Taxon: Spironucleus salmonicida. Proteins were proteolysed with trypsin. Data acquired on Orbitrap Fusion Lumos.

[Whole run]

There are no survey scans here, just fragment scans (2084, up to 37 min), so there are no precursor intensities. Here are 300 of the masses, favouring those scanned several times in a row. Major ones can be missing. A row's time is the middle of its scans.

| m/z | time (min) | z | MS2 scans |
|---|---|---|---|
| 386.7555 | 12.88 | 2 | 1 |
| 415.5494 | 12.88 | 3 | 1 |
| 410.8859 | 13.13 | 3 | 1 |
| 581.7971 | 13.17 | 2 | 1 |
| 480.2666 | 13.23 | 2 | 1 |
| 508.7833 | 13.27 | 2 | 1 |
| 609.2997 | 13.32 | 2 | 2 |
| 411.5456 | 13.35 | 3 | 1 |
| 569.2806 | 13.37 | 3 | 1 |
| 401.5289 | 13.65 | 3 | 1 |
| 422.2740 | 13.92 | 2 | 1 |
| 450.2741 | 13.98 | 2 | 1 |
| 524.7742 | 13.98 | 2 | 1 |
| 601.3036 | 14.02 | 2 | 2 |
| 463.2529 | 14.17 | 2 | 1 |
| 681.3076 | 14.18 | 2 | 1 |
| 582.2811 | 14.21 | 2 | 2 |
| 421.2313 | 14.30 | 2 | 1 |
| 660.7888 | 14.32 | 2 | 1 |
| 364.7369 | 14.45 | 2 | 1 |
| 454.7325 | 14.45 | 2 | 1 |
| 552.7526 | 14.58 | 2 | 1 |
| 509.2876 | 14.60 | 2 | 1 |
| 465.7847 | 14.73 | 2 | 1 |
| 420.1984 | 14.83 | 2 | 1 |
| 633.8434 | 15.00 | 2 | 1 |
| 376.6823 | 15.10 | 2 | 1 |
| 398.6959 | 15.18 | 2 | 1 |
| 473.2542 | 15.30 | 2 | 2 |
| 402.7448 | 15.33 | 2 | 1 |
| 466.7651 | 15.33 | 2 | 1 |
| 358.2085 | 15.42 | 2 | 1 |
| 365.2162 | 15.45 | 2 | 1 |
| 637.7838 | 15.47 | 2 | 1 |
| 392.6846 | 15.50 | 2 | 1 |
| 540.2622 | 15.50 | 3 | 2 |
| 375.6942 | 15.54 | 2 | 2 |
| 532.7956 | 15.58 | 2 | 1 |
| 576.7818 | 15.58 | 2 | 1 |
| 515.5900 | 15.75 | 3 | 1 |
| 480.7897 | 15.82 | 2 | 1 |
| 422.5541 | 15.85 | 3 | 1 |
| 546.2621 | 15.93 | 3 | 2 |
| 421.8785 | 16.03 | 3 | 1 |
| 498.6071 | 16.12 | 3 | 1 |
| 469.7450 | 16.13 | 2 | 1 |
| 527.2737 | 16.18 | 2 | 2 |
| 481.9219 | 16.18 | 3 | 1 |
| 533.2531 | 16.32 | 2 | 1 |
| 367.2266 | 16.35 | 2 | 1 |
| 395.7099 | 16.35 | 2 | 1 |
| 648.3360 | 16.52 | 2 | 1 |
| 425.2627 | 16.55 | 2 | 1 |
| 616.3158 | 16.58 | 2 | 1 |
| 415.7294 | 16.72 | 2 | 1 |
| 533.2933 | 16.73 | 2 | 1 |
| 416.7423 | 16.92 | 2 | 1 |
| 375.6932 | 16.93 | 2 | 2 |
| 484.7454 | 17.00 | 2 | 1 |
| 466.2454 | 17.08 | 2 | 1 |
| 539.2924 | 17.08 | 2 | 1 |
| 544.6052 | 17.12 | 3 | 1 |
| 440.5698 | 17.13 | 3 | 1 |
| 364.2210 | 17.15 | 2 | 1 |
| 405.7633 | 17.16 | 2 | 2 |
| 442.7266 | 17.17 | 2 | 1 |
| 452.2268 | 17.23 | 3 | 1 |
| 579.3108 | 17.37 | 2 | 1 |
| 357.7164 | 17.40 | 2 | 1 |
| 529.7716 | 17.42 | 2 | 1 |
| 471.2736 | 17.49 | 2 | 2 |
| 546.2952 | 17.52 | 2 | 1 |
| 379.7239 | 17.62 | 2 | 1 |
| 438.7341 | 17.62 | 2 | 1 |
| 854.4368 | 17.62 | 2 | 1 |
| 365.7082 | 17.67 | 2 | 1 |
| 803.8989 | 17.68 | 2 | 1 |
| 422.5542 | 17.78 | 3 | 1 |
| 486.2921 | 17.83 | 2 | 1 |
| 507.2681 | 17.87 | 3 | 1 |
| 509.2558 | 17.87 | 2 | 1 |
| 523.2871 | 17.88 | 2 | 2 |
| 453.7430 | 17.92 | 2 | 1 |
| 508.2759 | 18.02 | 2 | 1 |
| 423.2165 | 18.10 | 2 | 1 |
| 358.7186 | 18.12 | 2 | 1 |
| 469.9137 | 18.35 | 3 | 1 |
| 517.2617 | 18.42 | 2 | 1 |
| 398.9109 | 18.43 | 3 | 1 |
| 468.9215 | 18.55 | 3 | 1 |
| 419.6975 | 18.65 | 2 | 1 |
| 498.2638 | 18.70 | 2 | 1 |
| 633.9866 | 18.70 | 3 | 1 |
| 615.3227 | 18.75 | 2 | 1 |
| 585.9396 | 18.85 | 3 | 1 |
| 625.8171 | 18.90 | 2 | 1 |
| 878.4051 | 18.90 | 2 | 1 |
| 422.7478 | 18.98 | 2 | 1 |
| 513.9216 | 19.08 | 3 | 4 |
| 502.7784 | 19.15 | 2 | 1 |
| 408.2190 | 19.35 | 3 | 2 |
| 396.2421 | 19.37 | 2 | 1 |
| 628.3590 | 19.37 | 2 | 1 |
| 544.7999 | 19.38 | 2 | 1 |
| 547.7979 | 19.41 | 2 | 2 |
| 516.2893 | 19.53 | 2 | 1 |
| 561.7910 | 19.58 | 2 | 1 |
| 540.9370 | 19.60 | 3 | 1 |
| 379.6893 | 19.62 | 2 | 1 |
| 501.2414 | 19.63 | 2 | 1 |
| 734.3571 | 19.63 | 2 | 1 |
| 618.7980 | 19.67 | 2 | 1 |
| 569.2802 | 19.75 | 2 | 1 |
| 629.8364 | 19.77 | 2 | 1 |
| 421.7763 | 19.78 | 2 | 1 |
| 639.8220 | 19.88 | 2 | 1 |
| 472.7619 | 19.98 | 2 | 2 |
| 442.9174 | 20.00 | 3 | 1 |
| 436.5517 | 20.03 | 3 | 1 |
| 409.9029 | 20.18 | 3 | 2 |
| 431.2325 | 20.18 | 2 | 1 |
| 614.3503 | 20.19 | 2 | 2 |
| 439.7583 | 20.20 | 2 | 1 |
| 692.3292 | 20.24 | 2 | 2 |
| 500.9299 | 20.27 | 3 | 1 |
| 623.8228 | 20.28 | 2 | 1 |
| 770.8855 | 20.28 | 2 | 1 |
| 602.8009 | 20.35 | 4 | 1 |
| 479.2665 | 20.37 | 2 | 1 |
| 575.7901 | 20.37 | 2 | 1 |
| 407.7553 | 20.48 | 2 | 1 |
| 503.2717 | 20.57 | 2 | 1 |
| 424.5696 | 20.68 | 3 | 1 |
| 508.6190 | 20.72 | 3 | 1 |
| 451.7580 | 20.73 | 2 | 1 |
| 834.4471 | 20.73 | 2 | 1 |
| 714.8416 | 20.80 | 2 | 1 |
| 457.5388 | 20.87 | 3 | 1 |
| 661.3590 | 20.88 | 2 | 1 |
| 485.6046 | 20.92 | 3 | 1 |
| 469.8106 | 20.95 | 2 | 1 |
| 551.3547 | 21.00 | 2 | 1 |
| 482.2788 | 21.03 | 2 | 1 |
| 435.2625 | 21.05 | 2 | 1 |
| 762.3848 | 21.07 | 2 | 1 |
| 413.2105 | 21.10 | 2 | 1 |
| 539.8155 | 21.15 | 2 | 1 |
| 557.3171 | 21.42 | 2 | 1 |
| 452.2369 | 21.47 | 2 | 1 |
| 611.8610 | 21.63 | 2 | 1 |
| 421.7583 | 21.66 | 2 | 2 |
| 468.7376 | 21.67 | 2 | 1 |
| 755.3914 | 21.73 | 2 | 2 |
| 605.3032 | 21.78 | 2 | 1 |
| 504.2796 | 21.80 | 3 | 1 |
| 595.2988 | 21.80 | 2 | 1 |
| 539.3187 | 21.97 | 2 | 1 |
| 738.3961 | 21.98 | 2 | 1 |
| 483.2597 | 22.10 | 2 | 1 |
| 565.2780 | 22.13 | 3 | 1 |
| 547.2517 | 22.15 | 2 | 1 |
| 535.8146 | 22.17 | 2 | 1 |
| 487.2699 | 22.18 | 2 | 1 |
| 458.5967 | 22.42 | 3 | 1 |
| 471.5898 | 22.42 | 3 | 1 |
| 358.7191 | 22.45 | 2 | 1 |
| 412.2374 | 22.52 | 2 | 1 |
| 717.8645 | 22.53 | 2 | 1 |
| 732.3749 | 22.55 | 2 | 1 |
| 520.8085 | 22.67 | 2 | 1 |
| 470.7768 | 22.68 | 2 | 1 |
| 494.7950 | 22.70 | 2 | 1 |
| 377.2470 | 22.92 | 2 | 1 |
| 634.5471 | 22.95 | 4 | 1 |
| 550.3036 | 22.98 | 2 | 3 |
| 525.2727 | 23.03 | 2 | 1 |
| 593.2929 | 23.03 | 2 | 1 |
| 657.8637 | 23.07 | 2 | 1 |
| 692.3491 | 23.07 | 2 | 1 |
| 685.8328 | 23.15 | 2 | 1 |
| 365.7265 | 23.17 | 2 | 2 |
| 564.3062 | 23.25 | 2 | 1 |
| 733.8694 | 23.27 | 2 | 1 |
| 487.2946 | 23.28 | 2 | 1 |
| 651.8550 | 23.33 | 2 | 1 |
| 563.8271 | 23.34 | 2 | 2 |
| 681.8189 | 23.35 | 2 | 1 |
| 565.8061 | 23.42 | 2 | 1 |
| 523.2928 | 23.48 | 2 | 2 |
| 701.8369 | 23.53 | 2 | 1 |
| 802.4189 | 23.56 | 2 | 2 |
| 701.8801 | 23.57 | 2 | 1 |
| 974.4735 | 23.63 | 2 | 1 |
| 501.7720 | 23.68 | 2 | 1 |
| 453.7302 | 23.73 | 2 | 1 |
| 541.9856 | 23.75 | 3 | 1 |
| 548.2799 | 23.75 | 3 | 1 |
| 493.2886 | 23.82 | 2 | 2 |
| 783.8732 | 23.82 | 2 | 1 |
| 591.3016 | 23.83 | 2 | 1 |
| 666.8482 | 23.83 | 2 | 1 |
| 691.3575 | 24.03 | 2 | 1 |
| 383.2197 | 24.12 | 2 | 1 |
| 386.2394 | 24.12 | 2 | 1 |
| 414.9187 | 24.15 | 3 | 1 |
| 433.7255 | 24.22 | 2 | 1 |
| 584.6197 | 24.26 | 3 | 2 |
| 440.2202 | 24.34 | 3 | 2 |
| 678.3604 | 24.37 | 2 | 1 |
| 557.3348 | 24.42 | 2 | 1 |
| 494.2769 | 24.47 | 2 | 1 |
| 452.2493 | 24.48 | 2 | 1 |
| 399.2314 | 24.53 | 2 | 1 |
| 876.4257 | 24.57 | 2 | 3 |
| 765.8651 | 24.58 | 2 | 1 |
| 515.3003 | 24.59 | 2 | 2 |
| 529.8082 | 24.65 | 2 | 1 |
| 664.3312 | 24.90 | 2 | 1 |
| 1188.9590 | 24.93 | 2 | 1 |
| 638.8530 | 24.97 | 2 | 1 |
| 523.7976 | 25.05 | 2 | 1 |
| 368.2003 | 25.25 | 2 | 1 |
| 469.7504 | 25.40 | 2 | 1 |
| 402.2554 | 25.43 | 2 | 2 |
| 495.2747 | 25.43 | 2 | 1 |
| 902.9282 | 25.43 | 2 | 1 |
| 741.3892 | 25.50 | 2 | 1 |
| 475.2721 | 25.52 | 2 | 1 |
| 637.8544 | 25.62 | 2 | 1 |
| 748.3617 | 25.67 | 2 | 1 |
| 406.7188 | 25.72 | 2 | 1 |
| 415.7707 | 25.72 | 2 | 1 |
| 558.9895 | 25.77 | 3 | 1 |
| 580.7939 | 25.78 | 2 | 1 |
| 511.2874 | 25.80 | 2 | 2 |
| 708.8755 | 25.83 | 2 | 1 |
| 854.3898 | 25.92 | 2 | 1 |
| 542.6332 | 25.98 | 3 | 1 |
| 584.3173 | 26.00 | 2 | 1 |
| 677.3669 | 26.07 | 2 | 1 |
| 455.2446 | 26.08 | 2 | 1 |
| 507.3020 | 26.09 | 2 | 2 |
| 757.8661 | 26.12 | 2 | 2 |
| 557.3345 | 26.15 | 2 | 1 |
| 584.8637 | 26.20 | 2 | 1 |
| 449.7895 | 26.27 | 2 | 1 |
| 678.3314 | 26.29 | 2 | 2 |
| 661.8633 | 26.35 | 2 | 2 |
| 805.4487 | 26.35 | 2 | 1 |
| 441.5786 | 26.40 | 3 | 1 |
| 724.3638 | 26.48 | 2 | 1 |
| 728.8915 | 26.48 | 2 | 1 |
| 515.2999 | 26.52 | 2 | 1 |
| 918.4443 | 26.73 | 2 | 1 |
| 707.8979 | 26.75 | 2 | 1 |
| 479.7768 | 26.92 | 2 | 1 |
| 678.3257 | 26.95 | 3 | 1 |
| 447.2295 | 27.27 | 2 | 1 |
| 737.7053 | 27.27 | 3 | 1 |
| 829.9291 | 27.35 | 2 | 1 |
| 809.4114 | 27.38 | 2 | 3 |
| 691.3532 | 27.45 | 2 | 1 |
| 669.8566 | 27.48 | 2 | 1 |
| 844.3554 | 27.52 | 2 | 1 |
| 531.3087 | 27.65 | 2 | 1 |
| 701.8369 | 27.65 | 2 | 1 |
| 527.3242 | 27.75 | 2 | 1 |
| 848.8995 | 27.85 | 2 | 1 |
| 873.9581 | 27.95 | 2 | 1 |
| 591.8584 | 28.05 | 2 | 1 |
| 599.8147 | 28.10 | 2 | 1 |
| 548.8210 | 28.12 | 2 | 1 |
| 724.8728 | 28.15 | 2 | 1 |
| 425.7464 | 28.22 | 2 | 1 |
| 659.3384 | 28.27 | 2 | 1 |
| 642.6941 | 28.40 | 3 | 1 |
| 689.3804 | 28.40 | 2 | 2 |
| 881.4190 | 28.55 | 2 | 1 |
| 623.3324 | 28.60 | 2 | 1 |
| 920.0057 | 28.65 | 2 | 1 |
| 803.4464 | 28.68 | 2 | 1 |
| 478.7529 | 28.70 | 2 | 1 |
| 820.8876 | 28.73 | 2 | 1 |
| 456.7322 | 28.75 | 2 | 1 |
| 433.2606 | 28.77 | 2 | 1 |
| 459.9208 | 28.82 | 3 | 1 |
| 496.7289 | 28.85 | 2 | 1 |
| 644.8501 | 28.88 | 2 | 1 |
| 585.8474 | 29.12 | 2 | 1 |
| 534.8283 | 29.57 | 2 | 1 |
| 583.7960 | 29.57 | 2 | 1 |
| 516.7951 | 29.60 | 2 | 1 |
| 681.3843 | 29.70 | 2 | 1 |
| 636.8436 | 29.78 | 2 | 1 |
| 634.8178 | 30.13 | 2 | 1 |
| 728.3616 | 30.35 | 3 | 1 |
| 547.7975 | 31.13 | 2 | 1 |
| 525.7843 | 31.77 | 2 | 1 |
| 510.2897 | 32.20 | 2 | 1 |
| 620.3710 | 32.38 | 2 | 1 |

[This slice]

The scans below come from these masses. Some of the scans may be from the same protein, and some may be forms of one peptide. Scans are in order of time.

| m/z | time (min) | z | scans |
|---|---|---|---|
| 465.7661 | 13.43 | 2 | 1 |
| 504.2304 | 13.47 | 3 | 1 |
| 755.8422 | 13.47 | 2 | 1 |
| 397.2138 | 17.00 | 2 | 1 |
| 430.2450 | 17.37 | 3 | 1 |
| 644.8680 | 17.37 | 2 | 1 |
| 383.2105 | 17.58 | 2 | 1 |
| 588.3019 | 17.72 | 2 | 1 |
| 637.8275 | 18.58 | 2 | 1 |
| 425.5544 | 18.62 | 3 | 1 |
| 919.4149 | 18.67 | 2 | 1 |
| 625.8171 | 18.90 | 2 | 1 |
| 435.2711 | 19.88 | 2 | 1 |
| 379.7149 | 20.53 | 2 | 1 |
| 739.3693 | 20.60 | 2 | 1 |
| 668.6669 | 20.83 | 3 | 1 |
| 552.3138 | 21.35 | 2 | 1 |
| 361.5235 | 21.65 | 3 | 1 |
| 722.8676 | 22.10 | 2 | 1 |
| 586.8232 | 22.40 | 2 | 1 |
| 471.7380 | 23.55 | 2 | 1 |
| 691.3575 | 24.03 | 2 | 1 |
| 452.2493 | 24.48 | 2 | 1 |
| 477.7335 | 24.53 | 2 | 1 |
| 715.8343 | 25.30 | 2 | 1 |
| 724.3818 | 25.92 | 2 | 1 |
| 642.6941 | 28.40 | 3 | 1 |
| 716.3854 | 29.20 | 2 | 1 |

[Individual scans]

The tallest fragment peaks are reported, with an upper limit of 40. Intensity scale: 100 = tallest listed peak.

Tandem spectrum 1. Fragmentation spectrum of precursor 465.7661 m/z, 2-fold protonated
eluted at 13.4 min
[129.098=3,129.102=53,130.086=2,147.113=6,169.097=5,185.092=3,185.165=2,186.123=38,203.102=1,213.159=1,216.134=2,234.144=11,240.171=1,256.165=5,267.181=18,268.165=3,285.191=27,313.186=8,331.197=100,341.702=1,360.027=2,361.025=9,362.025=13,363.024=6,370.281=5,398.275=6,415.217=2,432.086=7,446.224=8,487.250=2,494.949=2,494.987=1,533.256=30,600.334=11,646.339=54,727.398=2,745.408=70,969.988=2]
Ranked matches:
* GKVISDPSK - confident
From: Chaperone protein DnaJ (SS50377_18571, V6LF16)
Ion assignments: y3 at 331.197, y7 at 745.408, y6 at 646.339, y1-18 at 129.102, b2 at 186.123, y5 at 533.256, b3 at 285.191, b3-18 at 267.181, b6 at 600.334, y2 at 234.144, y4 at 446.224, y3-18 at 313.186, y1 at 147.113, b4 at 398.275, b2-17 at 169.097, a4 at 370.281, b3-17 at 268.165, internal-PS at 185.092, y1-17 at 130.086, y2-18 at 216.134, internal-VI-28 at 185.165, internal-VISD at 415.217, y7-18 at 727.398, internal-VI at 213.159

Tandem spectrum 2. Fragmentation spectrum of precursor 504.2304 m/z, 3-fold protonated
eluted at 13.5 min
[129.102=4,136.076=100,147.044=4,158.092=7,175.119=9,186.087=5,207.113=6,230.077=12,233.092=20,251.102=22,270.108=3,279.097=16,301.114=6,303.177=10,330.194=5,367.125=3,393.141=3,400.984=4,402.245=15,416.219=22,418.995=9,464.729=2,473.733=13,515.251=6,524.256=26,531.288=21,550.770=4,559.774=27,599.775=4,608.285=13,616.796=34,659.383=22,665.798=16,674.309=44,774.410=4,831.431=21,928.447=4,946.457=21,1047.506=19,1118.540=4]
Ranked matches:
* YDNATDGDKEVQR - confident
From: 26S protease regulatory subunit 6B (SS50377_14963, V6LML0)
Ion assignments: Y immonium at 136.076, y12^2+ at 674.309, y11^2+ at 616.796, y10^2+ at 559.774, y9^2+ at 524.256, y7^2+ at 416.219, y5 at 659.383, a2 at 251.102, y7 at 831.431, y8 at 946.457, y4 at 531.288, y9 at 1047.506, y12-17^2+ at 665.798, b2 at 279.097, y3 at 402.245, y11-17^2+ at 608.285, y8^2+ at 473.733, internal-DN at 230.077, y2 at 303.177, y1 at 175.119, y1-17 at 158.092, internal-DNA at 301.114, y9-18^2+ at 515.251, internal-NA at 186.087, y5^2+ at 330.194, y10-18^2+ at 550.770, y10 at 1118.540, y8-18 at 928.447, y6 at 774.410, b3 at 393.141, y8-18^2+ at 464.729

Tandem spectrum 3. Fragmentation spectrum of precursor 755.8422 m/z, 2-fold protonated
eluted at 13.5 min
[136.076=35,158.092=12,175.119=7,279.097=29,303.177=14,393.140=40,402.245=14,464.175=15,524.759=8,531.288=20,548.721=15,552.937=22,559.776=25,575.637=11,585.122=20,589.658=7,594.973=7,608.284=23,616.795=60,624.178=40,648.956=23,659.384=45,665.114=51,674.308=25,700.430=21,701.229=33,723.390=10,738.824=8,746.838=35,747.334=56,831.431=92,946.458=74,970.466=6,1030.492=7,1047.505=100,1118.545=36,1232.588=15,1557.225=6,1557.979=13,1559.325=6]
The same neutral mass as scan 2, in a different charge state and at about the same time. Shared peaks include scan 2's y5, y7, y8, y9, y10, y10^2+, y11^2+ and y12^2+.
Ranked matches:
* YDNATDGDKEVQR - confident
From: 26S protease regulatory subunit 6B (SS50377_14963, V6LML0)
Ion assignments: y9 at 1047.505, y7 at 831.431, y8 at 946.458, y11^2+ at 616.795, parent-17^2+ at 747.334, y5 at 659.384, b3 at 393.140, y10 at 1118.545, Y immonium at 136.076, parent-18^2+ at 746.838, b2 at 279.097, y12^2+ at 674.308, y10^2+ at 559.776, y11-17^2+ at 608.284, y4 at 531.288, y11 at 1232.588, b4 at 464.175, y3 at 402.245, y2 at 303.177, y1-17 at 158.092, y1 at 175.119

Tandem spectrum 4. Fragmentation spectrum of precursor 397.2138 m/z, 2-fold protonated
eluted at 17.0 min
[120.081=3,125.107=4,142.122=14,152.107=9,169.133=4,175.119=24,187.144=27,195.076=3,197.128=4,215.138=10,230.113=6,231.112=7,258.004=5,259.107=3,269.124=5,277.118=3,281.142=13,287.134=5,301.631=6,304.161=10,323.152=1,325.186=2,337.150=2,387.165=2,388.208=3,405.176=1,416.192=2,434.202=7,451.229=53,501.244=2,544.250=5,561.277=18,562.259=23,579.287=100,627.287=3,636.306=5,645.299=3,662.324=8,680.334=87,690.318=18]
Ranked matches:
* LTAGFER - tentative
Ion assignments: y5 at 579.287, y6 at 680.334, y3 at 451.229, a2 at 187.144, y1 at 175.119, y5-17 at 562.259, y5-18 at 561.277, y5-18^2+ at 281.142, y2 at 304.161, b2 at 215.138, y6-18 at 662.324, y3-17 at 434.202, internal-TAG at 230.113, y2-17 at 287.134, b2-18 at 197.128, F immonium at 120.081, internal-FE-18 at 259.107, internal-FE at 277.118, parent-18^2+ at 388.208, b4-18 at 325.186, internal-AGFE at 405.176

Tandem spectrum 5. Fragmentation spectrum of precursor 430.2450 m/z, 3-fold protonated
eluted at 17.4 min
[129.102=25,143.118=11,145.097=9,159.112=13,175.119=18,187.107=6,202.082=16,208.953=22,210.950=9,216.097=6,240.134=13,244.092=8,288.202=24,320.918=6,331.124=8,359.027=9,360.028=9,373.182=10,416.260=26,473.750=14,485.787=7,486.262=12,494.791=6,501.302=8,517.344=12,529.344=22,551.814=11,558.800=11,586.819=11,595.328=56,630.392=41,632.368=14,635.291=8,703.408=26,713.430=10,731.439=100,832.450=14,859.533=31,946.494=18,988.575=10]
Ranked matches:
* VSNEKTTLQIR - confident
From: Chaperone protein DnaJ (SS50377_18571, V6LF16)
Ion assignments: y6 at 731.439, y10^2+ at 595.328, y5 at 630.392, y7 at 859.533, y3 at 416.260, y2 at 288.202, y4 at 529.344, y1 at 175.119, internal-SN at 202.082, a2 at 159.112, y9^2+ at 551.814, y10-17^2+ at 586.819, y8 at 988.575, y6-18 at 713.430, internal-SNE at 331.124, internal-NE at 244.092, y8-18^2+ at 485.787, b2 at 187.107, internal-NE-28 at 216.097, y8^2+ at 494.791

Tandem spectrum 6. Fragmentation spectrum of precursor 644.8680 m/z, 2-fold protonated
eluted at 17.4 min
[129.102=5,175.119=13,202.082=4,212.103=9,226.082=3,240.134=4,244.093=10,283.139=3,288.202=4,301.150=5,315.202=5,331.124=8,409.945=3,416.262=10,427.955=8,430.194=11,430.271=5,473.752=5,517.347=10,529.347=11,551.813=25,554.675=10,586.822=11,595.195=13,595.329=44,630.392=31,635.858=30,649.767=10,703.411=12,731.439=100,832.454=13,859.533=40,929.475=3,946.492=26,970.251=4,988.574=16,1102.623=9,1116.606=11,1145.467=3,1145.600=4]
Same neutral mass as scan 5, at another charge and at about the same time. Shared peaks include that scan's y3, y4, y5, y6, y7, y8, y9^2+ and y10^2+.
Ranked matches:
* VSNEKTTLQIR - fairly confident
From: Chaperone protein DnaJ (SS50377_18571, V6LF16)
Ion assignments: y6 at 731.439, y10^2+ at 595.329, y7 at 859.533, y5 at 630.392, parent-18^2+ at 635.858, y9^2+ at 551.813, y8 at 988.574, y1 at 175.119, y10-17^2+ at 586.822, b4 at 430.194, y4 at 529.347, internal-NE at 244.093, y3 at 416.262, y9 at 1102.623, internal-SNE at 331.124, b3 at 301.150, y7^2+ at 430.271, internal-SN at 202.082, y2 at 288.202, b3-18 at 283.139, internal-NE-18 at 226.082

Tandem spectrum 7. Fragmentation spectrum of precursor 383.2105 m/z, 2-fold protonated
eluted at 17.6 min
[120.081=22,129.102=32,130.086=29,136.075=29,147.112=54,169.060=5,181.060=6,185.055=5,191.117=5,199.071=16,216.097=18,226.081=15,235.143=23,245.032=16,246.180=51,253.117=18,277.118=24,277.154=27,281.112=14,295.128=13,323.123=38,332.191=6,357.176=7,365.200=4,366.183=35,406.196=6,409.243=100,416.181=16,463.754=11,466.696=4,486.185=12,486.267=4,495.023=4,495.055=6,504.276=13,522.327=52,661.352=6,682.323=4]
Ranked matches: no reliable match

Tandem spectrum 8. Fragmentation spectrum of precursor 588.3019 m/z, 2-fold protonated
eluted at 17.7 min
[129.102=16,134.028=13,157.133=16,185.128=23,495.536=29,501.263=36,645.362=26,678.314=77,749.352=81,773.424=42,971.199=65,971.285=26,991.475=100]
Ranked matches:
* AIELANSSQSR - fairly confident
From: Chaperone protein DnaJ (SS50377_14169, V6LQ92)
Ion assignments: y9 at 991.475, y7 at 749.352, y6 at 678.314, b2 at 185.128, a2 at 157.133

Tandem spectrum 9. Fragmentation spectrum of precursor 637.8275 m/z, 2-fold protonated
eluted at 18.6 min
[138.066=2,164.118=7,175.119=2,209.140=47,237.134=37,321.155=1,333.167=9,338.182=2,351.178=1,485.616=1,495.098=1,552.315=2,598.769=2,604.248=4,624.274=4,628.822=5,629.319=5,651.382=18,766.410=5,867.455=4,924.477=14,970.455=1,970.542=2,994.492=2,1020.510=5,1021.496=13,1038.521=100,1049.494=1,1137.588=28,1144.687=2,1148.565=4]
Ranked matches:
* HVNGTDVTIYR - confident
From: Chaperone protein DnaJ (SS50377_18571, V6LF16)
Ion assignments: y9 at 1038.521, a2 at 209.140, b2 at 237.134, y10 at 1137.588, y5 at 651.382, y8 at 924.477, y9-17 at 1021.496, b3-18 at 333.167, y6 at 766.410, parent-17^2+ at 629.319, y9-18 at 1020.510, parent-18^2+ at 628.822, y7 at 867.455, b6 at 624.274, y2 at 338.182, y1 at 175.119, y4 at 552.315, b3 at 351.178, y2-17 at 321.155

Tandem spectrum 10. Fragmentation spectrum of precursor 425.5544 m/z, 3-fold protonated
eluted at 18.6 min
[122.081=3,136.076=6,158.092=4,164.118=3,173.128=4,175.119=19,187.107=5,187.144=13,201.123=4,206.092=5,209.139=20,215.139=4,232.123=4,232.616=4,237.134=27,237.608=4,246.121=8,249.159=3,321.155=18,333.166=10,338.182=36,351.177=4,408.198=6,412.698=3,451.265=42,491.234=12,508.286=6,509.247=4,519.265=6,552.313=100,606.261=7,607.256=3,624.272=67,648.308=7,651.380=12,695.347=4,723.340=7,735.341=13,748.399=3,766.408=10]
The same neutral mass as scan 9, at another charge and at about the same time. Shared peaks include scan 9's b2, b3, b6, y1, y2, y4, y5 and y6.
Ranked matches:
* HVNGTDVTIYR - confident
From: Chaperone protein DnaJ (SS50377_18571, V6LF16)
Ion assignments: y4 at 552.313, b6 at 624.272, y3 at 451.265, y2 at 338.182, b2 at 237.134, a2 at 209.139, y1 at 175.119, y2-17 at 321.155, internal-TI-28 at 187.144, y5 at 651.380, b5-18 at 491.234, y6 at 766.408, b3-18 at 333.166, b5-18^2+ at 246.121, b6-18 at 606.261, b7 at 723.340, b4 at 408.198, Y immonium at 136.076, b3 at 351.177, internal-VT-28 at 173.128, y1-17 at 158.092, b5 at 509.247, a7 at 695.347, internal-VT at 201.123, internal-TI at 215.139, b8^2+ at 412.698, y6-18 at 748.399

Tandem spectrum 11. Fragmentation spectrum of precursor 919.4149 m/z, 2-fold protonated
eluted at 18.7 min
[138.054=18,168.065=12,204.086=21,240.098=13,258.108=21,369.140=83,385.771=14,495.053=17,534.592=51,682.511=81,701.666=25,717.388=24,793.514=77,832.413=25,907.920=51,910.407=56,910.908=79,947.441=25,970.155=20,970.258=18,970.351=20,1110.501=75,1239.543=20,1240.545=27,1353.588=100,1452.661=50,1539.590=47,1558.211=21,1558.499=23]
Ranked matches:
* QEQVNEYDDQETIAR - confident
From: 26S protease regulatory subunit 6B (SS50377_14963, V6LML0)
Ion assignments: y11 at 1353.588, b3-17 at 369.140, parent-18^2+ 13C at 910.908, y9 at 1110.501, parent-18^2+ at 910.407, y12 at 1452.661, y10 13C at 1240.545, y7 at 832.413, y8 at 947.441, y6 at 717.388, b2 at 258.108, y10 at 1239.543, b2-18 at 240.098

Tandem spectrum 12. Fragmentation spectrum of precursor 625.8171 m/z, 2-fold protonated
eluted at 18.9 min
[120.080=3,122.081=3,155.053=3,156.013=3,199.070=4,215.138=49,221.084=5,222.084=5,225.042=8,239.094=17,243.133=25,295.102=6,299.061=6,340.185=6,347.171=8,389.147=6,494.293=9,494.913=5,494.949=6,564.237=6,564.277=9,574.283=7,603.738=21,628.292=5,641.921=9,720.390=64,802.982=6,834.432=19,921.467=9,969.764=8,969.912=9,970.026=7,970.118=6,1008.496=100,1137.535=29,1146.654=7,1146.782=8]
Ranked matches:
* IESSNPELYAK - confident
From: FeFe-hydrogenase assembly protein HydE (SS50377_14972, K7RUJ3)
Ion assignments: y9 at 1008.496, y6 at 720.390, a2 at 215.138, y10 at 1137.535, b2 at 243.133, y7 at 834.432, y8 at 921.467, y4 at 494.293, internal-PELYA at 574.283, internal-PEL at 340.185, b6 at 628.292

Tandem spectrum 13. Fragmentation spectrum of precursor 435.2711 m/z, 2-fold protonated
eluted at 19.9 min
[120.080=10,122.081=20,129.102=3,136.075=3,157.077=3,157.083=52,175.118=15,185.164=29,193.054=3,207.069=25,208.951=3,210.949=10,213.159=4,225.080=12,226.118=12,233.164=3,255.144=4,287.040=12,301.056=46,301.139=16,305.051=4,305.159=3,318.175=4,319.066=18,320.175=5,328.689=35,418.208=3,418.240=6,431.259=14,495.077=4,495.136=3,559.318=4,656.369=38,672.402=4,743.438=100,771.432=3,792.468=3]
Ranked matches: no peptide assigned

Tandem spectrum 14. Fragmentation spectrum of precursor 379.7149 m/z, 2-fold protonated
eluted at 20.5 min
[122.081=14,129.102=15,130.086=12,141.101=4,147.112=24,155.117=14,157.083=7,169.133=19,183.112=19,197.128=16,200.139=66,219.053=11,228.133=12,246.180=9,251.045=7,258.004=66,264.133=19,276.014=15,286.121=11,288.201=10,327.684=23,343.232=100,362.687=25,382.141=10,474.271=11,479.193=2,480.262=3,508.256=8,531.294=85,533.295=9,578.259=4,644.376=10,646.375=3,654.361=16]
Ranked matches:
* NLGMPVK - confident
From: Chaperone protein DnaJ (SS50377_18571, V6LF16)
Ion assignments: y3 at 343.232, y5 at 531.294, a2 at 200.139, y1 at 147.112, internal-PV-28 at 169.133, internal-PV at 197.128, y1-18 at 129.102, b2 at 228.133, y1-17 at 130.086, y4 at 474.271, internal-GMP at 286.121, y6 at 644.376, y2 at 246.180

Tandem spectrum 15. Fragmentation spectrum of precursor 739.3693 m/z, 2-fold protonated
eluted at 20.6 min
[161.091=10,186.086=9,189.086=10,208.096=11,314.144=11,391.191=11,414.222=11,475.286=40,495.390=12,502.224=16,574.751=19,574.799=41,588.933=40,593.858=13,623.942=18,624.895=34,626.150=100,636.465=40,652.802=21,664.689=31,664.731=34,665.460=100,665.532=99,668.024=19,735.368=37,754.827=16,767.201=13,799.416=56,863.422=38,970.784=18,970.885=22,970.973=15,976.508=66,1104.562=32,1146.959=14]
Ranked matches:
* STGQQLQMESLQK - confident
From: Uncharacterized protein (SS50377_19094, V6LAX3)
Ion assignments: y8 at 976.508, y4 at 475.286, y7 at 863.422, y6 at 735.368, y9 at 1104.562, b5 at 502.224, internal-GQQ at 314.144, a2 at 161.091, b2 at 189.086

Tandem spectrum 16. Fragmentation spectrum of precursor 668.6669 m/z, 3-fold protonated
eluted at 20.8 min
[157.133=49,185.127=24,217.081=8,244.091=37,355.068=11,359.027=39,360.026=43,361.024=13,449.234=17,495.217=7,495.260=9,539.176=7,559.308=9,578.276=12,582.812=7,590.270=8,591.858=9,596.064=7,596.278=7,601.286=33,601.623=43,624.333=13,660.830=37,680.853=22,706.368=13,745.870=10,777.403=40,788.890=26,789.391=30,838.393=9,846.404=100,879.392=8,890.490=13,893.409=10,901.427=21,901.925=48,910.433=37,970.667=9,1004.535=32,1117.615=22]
Ranked matches:
* ALQDSENELNIAKETNSK - confident
From: Uncharacterized protein (SS50377_12788, V6LSQ2)
Ion assignments: y15^2+ at 846.404, a2 at 157.133, y16-17^2+ at 901.925, y7 at 777.403, internal-QD at 244.091, y16^2+ at 910.433, y9 at 1004.535, y14^2+ 13C at 789.391, y14^2+ at 788.890, b2 at 185.127, y12^2+ at 680.853, y10 at 1117.615, y16-18^2+ at 901.427, y4 at 449.234, y6 at 706.368, y8 at 890.490, y5 at 578.276, y10^2+ at 559.308, internal-SE at 217.081

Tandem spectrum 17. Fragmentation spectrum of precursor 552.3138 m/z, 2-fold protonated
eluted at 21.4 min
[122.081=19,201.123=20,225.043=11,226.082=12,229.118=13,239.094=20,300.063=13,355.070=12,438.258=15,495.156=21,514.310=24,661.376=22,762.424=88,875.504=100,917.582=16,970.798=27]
Ranked matches:
* VEITFPNKR - confident
From: 26S protease regulatory subunit 6B (SS50377_14963, V6LML0)
Ion assignments: y7 at 875.504, y6 at 762.424, y4 at 514.310, y5 at 661.376, a2 at 201.123, y7^2+ at 438.258, b2 at 229.118

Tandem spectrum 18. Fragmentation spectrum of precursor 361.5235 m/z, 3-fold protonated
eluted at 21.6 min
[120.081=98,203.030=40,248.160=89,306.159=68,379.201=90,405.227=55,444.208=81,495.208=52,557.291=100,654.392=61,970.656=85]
Ranked matches:
* KEADLFMTK - confident
From: Chaperone protein DnaJ (SS50377_18571, V6LF16)
Ion assignments: b5 at 557.291, F immonium at 120.081, y3 at 379.201, y2 at 248.160, b4 at 444.208

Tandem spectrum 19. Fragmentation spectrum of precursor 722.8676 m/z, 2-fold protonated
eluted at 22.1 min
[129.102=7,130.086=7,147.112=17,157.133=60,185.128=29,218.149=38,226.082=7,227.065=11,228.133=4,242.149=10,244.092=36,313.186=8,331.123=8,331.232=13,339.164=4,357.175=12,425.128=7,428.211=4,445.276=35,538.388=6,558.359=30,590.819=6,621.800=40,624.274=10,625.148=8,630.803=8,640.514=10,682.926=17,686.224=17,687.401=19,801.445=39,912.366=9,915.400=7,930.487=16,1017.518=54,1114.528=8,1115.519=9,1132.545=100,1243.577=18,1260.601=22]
Against scan 16, the neutral mass is about 559.26 Da lighter. The peaks in common include scan 16's b2. Moved by the same mass: that scan's y6 to 147.112 (y1 here), y7 to 218.149 (y2 here), y8 to 331.232 (y3 here), y9 to 445.276 (y4 here), y10 to 558.359 (y5 here).
Ranked matches:
* ALQDSENELNIAK - confident
From: Uncharacterized protein (SS50377_12788, V6LSQ2)
Ion assignments: y10 at 1132.545, a2 at 157.133, y9 at 1017.518, y11-18^2+ at 621.800, y7 at 801.445, y2 at 218.149, internal-QD at 244.092, y4 at 445.276, y5 at 558.359, b2 at 185.128, y11 at 1260.601, y6 at 687.401, y11-17 at 1243.577, y1 at 147.112, y8 at 930.487, y3 at 331.232, internal-LQD at 357.175, internal-LQ at 242.149, y10-17 at 1115.519, y11^2+ at 630.803, y10-18 at 1114.528, b3 at 313.186, internal-QDS at 331.123, y1-18 at 129.102, y1-17 at 130.086, internal-LN at 228.133, b4 at 428.211

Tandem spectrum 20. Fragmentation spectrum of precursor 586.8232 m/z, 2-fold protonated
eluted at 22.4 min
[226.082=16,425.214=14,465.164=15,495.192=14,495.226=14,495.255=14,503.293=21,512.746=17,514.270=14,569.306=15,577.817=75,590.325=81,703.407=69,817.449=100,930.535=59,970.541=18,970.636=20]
Ranked matches:
* QNLNLSQISR - confident
From: Uncharacterized protein (SS50377_10505, V6LYG0)
Ion assignments: y7 at 817.449, y5 at 590.325, parent-18^2+ at 577.817, y6 at 703.407, y8 at 930.535, y4 at 503.293, b2-17 at 226.082

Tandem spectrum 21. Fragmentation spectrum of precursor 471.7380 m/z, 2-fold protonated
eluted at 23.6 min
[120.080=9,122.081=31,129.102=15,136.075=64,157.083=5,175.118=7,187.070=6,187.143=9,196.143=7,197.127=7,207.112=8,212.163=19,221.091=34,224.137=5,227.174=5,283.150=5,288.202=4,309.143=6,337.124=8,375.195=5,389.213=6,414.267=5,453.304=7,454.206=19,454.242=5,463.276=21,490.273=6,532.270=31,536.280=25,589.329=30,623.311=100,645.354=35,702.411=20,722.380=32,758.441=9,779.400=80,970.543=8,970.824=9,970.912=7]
Ranked matches:
* YGVSFVRD - confident
From: Hybrid cluster protein 2 (SS50377_15959, K7R8P0)
Ion assignments: y5 at 623.311, y7 at 779.400, Y immonium at 136.075, b2 at 221.091, y6 at 722.380, y4 at 536.280, F immonium at 120.080, internal-SFVR at 490.273, y3 at 389.213

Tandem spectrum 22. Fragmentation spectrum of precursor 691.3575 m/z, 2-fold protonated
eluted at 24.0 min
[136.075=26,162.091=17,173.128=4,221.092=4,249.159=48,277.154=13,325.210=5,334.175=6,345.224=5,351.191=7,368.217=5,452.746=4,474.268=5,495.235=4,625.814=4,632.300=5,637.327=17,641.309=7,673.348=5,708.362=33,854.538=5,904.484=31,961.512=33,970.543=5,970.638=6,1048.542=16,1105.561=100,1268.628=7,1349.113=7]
Ranked matches:
* IYGSGPVAYEGIR - confident
From: Hybrid cluster protein 2 (SS50377_15959, K7R8P0)
Ion assignments: y11 at 1105.561, a2 at 249.159, y6 at 708.362, y9 at 961.512, y8 at 904.484, Y immonium at 136.075, y5 at 637.327, y10 at 1048.542, b2 at 277.154, y12 at 1268.628, b3 at 334.175, y3 at 345.224, y4 at 474.268, y8^2+ at 452.746, y12-18^2+ at 625.814, internal-YG at 221.092

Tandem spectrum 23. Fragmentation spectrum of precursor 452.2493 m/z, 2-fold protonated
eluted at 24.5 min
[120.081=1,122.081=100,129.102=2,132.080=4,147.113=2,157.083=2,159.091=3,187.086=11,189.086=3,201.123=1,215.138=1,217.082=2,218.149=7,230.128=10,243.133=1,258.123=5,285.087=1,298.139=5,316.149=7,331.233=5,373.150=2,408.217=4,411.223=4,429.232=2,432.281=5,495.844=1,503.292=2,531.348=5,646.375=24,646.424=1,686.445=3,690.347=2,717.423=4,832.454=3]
Ranked matches:
* AWDVTIAK - confident
From: 26S protease regulatory subunit 6B (SS50377_14963, V6LML0)
Ion assignments: y6 at 646.375, a2 at 230.128, y2 at 218.149, internal-DVT at 316.149, y5 at 531.348, b2 at 258.123, y4 at 432.281, y3 at 331.233, internal-DVT-18 at 298.139, y7-17^2+ at 408.217, W immonium at 159.091, y7 at 832.454, y1 at 147.113, b3 at 373.150, y1-18 at 129.102, internal-DVTI at 429.232, y2-17 at 201.123

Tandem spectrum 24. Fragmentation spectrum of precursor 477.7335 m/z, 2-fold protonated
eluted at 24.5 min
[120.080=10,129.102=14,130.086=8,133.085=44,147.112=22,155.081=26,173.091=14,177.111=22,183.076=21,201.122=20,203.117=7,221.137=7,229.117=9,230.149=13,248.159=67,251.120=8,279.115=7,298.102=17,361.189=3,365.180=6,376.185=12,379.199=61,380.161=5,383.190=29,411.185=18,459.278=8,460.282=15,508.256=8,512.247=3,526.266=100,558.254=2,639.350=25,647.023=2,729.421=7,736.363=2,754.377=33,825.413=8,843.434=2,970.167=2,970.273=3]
Ranked matches:
* EADLFMTK - confident
From: Chaperone protein DnaJ (SS50377_18571, V6LF16)
Ion assignments: y4 at 526.266, y2 at 248.159, y3 at 379.199, y6 at 754.377, y5 at 639.350, y1 at 147.112, b2-18 at 183.076, internal-DL-28 at 201.122, b4-18 at 411.185, b3-18 at 298.102, a2 at 173.091, y1-18 at 129.102, y2-18 at 230.149, internal-DLF at 376.185, F immonium at 120.080, internal-DL at 229.117, y1-17 at 130.086, y4-18 at 508.256, y7 at 825.413, internal-FM-28 at 251.120, internal-FM at 279.115, internal-FMT at 380.161, y3-18 at 361.189, y6-18 at 736.363, b5-18 at 558.254

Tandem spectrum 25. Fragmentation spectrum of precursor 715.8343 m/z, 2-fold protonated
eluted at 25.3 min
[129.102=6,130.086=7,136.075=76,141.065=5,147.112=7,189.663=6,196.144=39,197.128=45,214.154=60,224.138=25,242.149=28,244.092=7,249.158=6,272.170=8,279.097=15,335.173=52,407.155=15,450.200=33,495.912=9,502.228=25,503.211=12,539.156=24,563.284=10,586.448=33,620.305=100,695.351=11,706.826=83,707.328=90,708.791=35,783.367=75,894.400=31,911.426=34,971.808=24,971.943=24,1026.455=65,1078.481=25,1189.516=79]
Ranked matches:
* QLYDQYGLDGMK - confident
From: Chaperone protein DnaJ (SS50377_18571, V6LF16)
Ion assignments: y6 at 620.305, parent-18^2+ 13C at 707.328, parent-18^2+ at 706.826, y10 at 1189.516, Y immonium at 136.075, y7 at 783.367, y9 at 1026.455, a2 at 214.154, y3 at 335.173, y8 at 911.426, y4 at 450.200, y8-17 at 894.400, b2 at 242.149, b4-18 at 502.228, b2-18 at 224.138, b9-18 at 1078.481, internal-YDQ at 407.155, internal-YD at 279.097, b4-17 at 503.211, y5 at 563.284, y1 at 147.112, internal-DQ at 244.092, y1-17 at 130.086, y1-18 at 129.102

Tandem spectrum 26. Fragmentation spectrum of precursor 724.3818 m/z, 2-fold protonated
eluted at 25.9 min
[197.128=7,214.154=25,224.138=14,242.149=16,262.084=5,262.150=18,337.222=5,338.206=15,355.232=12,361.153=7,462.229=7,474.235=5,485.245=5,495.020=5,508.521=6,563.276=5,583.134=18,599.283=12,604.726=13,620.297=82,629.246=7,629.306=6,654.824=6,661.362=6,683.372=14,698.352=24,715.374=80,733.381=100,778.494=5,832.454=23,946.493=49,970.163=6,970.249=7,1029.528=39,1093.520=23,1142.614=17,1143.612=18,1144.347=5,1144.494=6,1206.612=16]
Ranked matches:
* QLIM[+15.9949]NVIGTAESR - confident
From: Chaperone protein DnaJ (SS50377_18571, V6LF16)
Ion assignments: y7 at 733.381, y6 at 620.297, b6 at 715.374, y9 at 946.493, y10-64 at 1029.528, a2 at 214.154, b6-17 at 698.352, y8 at 832.454, y10 at 1093.520, y2 at 262.150, y11-64 13C at 1143.612, y11-64 at 1142.614, y11 at 1206.612, b2 at 242.149, b3-17 at 338.206, b2-18 at 224.138, b3 at 355.232, b5-17 at 599.283, internal-M[+15.9949]NV at 361.153, y4 at 462.229, b4-17 at 485.245, internal-IM[+15.9949]NV at 474.235, internal-M[+15.9949]N at 262.084, y5 at 563.276, b3-18 at 337.222

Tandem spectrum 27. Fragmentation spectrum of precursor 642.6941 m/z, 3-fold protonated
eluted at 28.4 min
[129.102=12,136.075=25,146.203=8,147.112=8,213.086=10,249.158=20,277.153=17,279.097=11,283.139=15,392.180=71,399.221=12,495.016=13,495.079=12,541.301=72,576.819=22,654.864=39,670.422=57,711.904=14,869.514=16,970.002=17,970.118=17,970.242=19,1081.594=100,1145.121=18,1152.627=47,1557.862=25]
Ranked matches:
* LYDLLGVAPDAQPNAIKK - fairly confident
From: Chaperone protein DnaJ (SS50377_18571, V6LF16)
Ion assignments: y10 at 1081.594, y10^2+ at 541.301, b3 at 392.180, y6 at 670.422, y11 at 1152.627, y13^2+ at 654.864, Y immonium at 136.075, y11^2+ at 576.819, a2 at 249.158, b2 at 277.153, y8 at 869.514, internal-PNA at 283.139, y1-18 at 129.102, internal-DLLG at 399.221, internal-YD at 279.097, internal-PD at 213.086, y1 at 147.112

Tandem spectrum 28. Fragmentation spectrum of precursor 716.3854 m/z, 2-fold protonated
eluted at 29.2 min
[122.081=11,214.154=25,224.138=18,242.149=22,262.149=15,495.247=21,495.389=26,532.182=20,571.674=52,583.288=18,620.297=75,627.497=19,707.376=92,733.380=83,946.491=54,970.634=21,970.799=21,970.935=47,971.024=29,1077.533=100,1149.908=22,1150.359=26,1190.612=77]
Compared with scan 26, the neutral mass is about 15.99 Da lighter. The peaks in common include scan 26's b2, y2, y6, y7 and y9. Moved by the same mass: that scan's y10 to 1077.533, y11 to 1190.612.
Ranked matches:
* QLIMNVIGTAESR - confident
From: Chaperone protein DnaJ (SS50377_18571, V6LF16)
Ion assignments: y10 at 1077.533, parent-18^2+ at 707.376, y7 at 733.380, y11 at 1190.612, y6 at 620.297, y9 at 946.491, a2 at 214.154, b2 at 242.149, b2-18 at 224.138, b5-17 at 583.288, y2 at 262.149

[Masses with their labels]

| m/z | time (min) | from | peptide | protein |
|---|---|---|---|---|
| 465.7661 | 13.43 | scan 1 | GKVISDPSK | Chaperone protein DnaJ (V6LF16) |
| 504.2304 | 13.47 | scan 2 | YDNATDGDKEVQR | 26S protease regulatory subunit 6B (V6LML0) |
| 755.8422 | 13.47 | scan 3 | YDNATDGDKEVQR | 26S protease regulatory subunit 6B (V6LML0) |
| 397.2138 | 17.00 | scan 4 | LTAGFER (uncertain) | - |
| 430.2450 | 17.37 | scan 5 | VSNEKTTLQIR | Chaperone protein DnaJ (V6LF16) |
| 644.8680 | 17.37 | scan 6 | VSNEKTTLQIR | Chaperone protein DnaJ (V6LF16) |
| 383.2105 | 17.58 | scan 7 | not assigned | - |
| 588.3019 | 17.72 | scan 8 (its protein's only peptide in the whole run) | AIELANSSQSR | Chaperone protein DnaJ (V6LQ92) (rests on one peptide) |
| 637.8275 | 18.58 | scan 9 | HVNGTDVTIYR | Chaperone protein DnaJ (V6LF16) |
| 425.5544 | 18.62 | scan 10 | HVNGTDVTIYR | Chaperone protein DnaJ (V6LF16) |
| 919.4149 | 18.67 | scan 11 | QEQVNEYDDQETIAR | 26S protease regulatory subunit 6B (V6LML0) |
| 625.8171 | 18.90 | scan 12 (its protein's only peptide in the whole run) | IESSNPELYAK | FeFe-hydrogenase assembly protein HydE (K7RUJ3) (rests on one peptide) |
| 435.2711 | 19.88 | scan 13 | not assigned | - |
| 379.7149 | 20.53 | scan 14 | NLGMPVK | Chaperone protein DnaJ (V6LF16) |
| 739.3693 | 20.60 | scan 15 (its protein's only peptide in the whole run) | STGQQLQMESLQK | Uncharacterized protein (V6LAX3) (rests on one peptide) |
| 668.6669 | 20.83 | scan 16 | ALQDSENELNIAKETNSK | Uncharacterized protein (V6LSQ2) |
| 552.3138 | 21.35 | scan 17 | VEITFPNKR | 26S protease regulatory subunit 6B (V6LML0) |
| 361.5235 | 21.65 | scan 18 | KEADLFMTK | Chaperone protein DnaJ (V6LF16) |
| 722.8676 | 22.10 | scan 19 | ALQDSENELNIAK | Uncharacterized protein (V6LSQ2) |
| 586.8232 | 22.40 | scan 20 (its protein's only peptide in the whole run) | QNLNLSQISR | Uncharacterized protein (V6LYG0) (rests on one peptide) |
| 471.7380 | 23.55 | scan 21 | YGVSFVRD | Hybrid cluster protein 2 (K7R8P0) |
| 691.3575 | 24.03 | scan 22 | IYGSGPVAYEGIR | Hybrid cluster protein 2 (K7R8P0) |
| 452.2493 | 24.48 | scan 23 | AWDVTIAK | 26S protease regulatory subunit 6B (V6LML0) |
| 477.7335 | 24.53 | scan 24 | EADLFMTK | Chaperone protein DnaJ (V6LF16) |
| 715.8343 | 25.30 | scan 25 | QLYDQYGLDGMK | Chaperone protein DnaJ (V6LF16) |
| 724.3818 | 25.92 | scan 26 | QLIM[+15.9949]NVIGTAESR | Chaperone protein DnaJ (V6LF16) |
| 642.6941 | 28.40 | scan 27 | LYDLLGVAPDAQPNAIKK | Chaperone protein DnaJ (V6LF16) |
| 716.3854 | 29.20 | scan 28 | QLIMNVIGTAESR | Chaperone protein DnaJ (V6LF16) |

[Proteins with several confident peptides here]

- Scans 1, 5, 6, 9, 10, 14, 18, 24, 25, 26, 27 and 28: 9 peptides of Chaperone protein DnaJ (SS50377_18571, V6LF16). These scans cover residues 7-24, 61-72, 182-190, 200-210, 253-261, 278-288, 304-310 and 337-349 of its 408 residues.
- Scans 2, 3, 11, 17 and 23: 4 peptides of 26S protease regulatory subunit 6B (SS50377_14963, V6LML0). These scans cover residues 240-252, 272-286, 319-327 and 390-397 of its 404 residues.
- Scans 16 and 19: 2 peptides of Uncharacterized protein (SS50377_12788, V6LSQ2). These scans cover residues 202-219 of its 360 residues.
- Scans 21 and 22: 2 peptides of Hybrid cluster protein 2 (SS50377_15959, K7R8P0). These scans cover residues 306-318 and 520-527 of its 527 residues.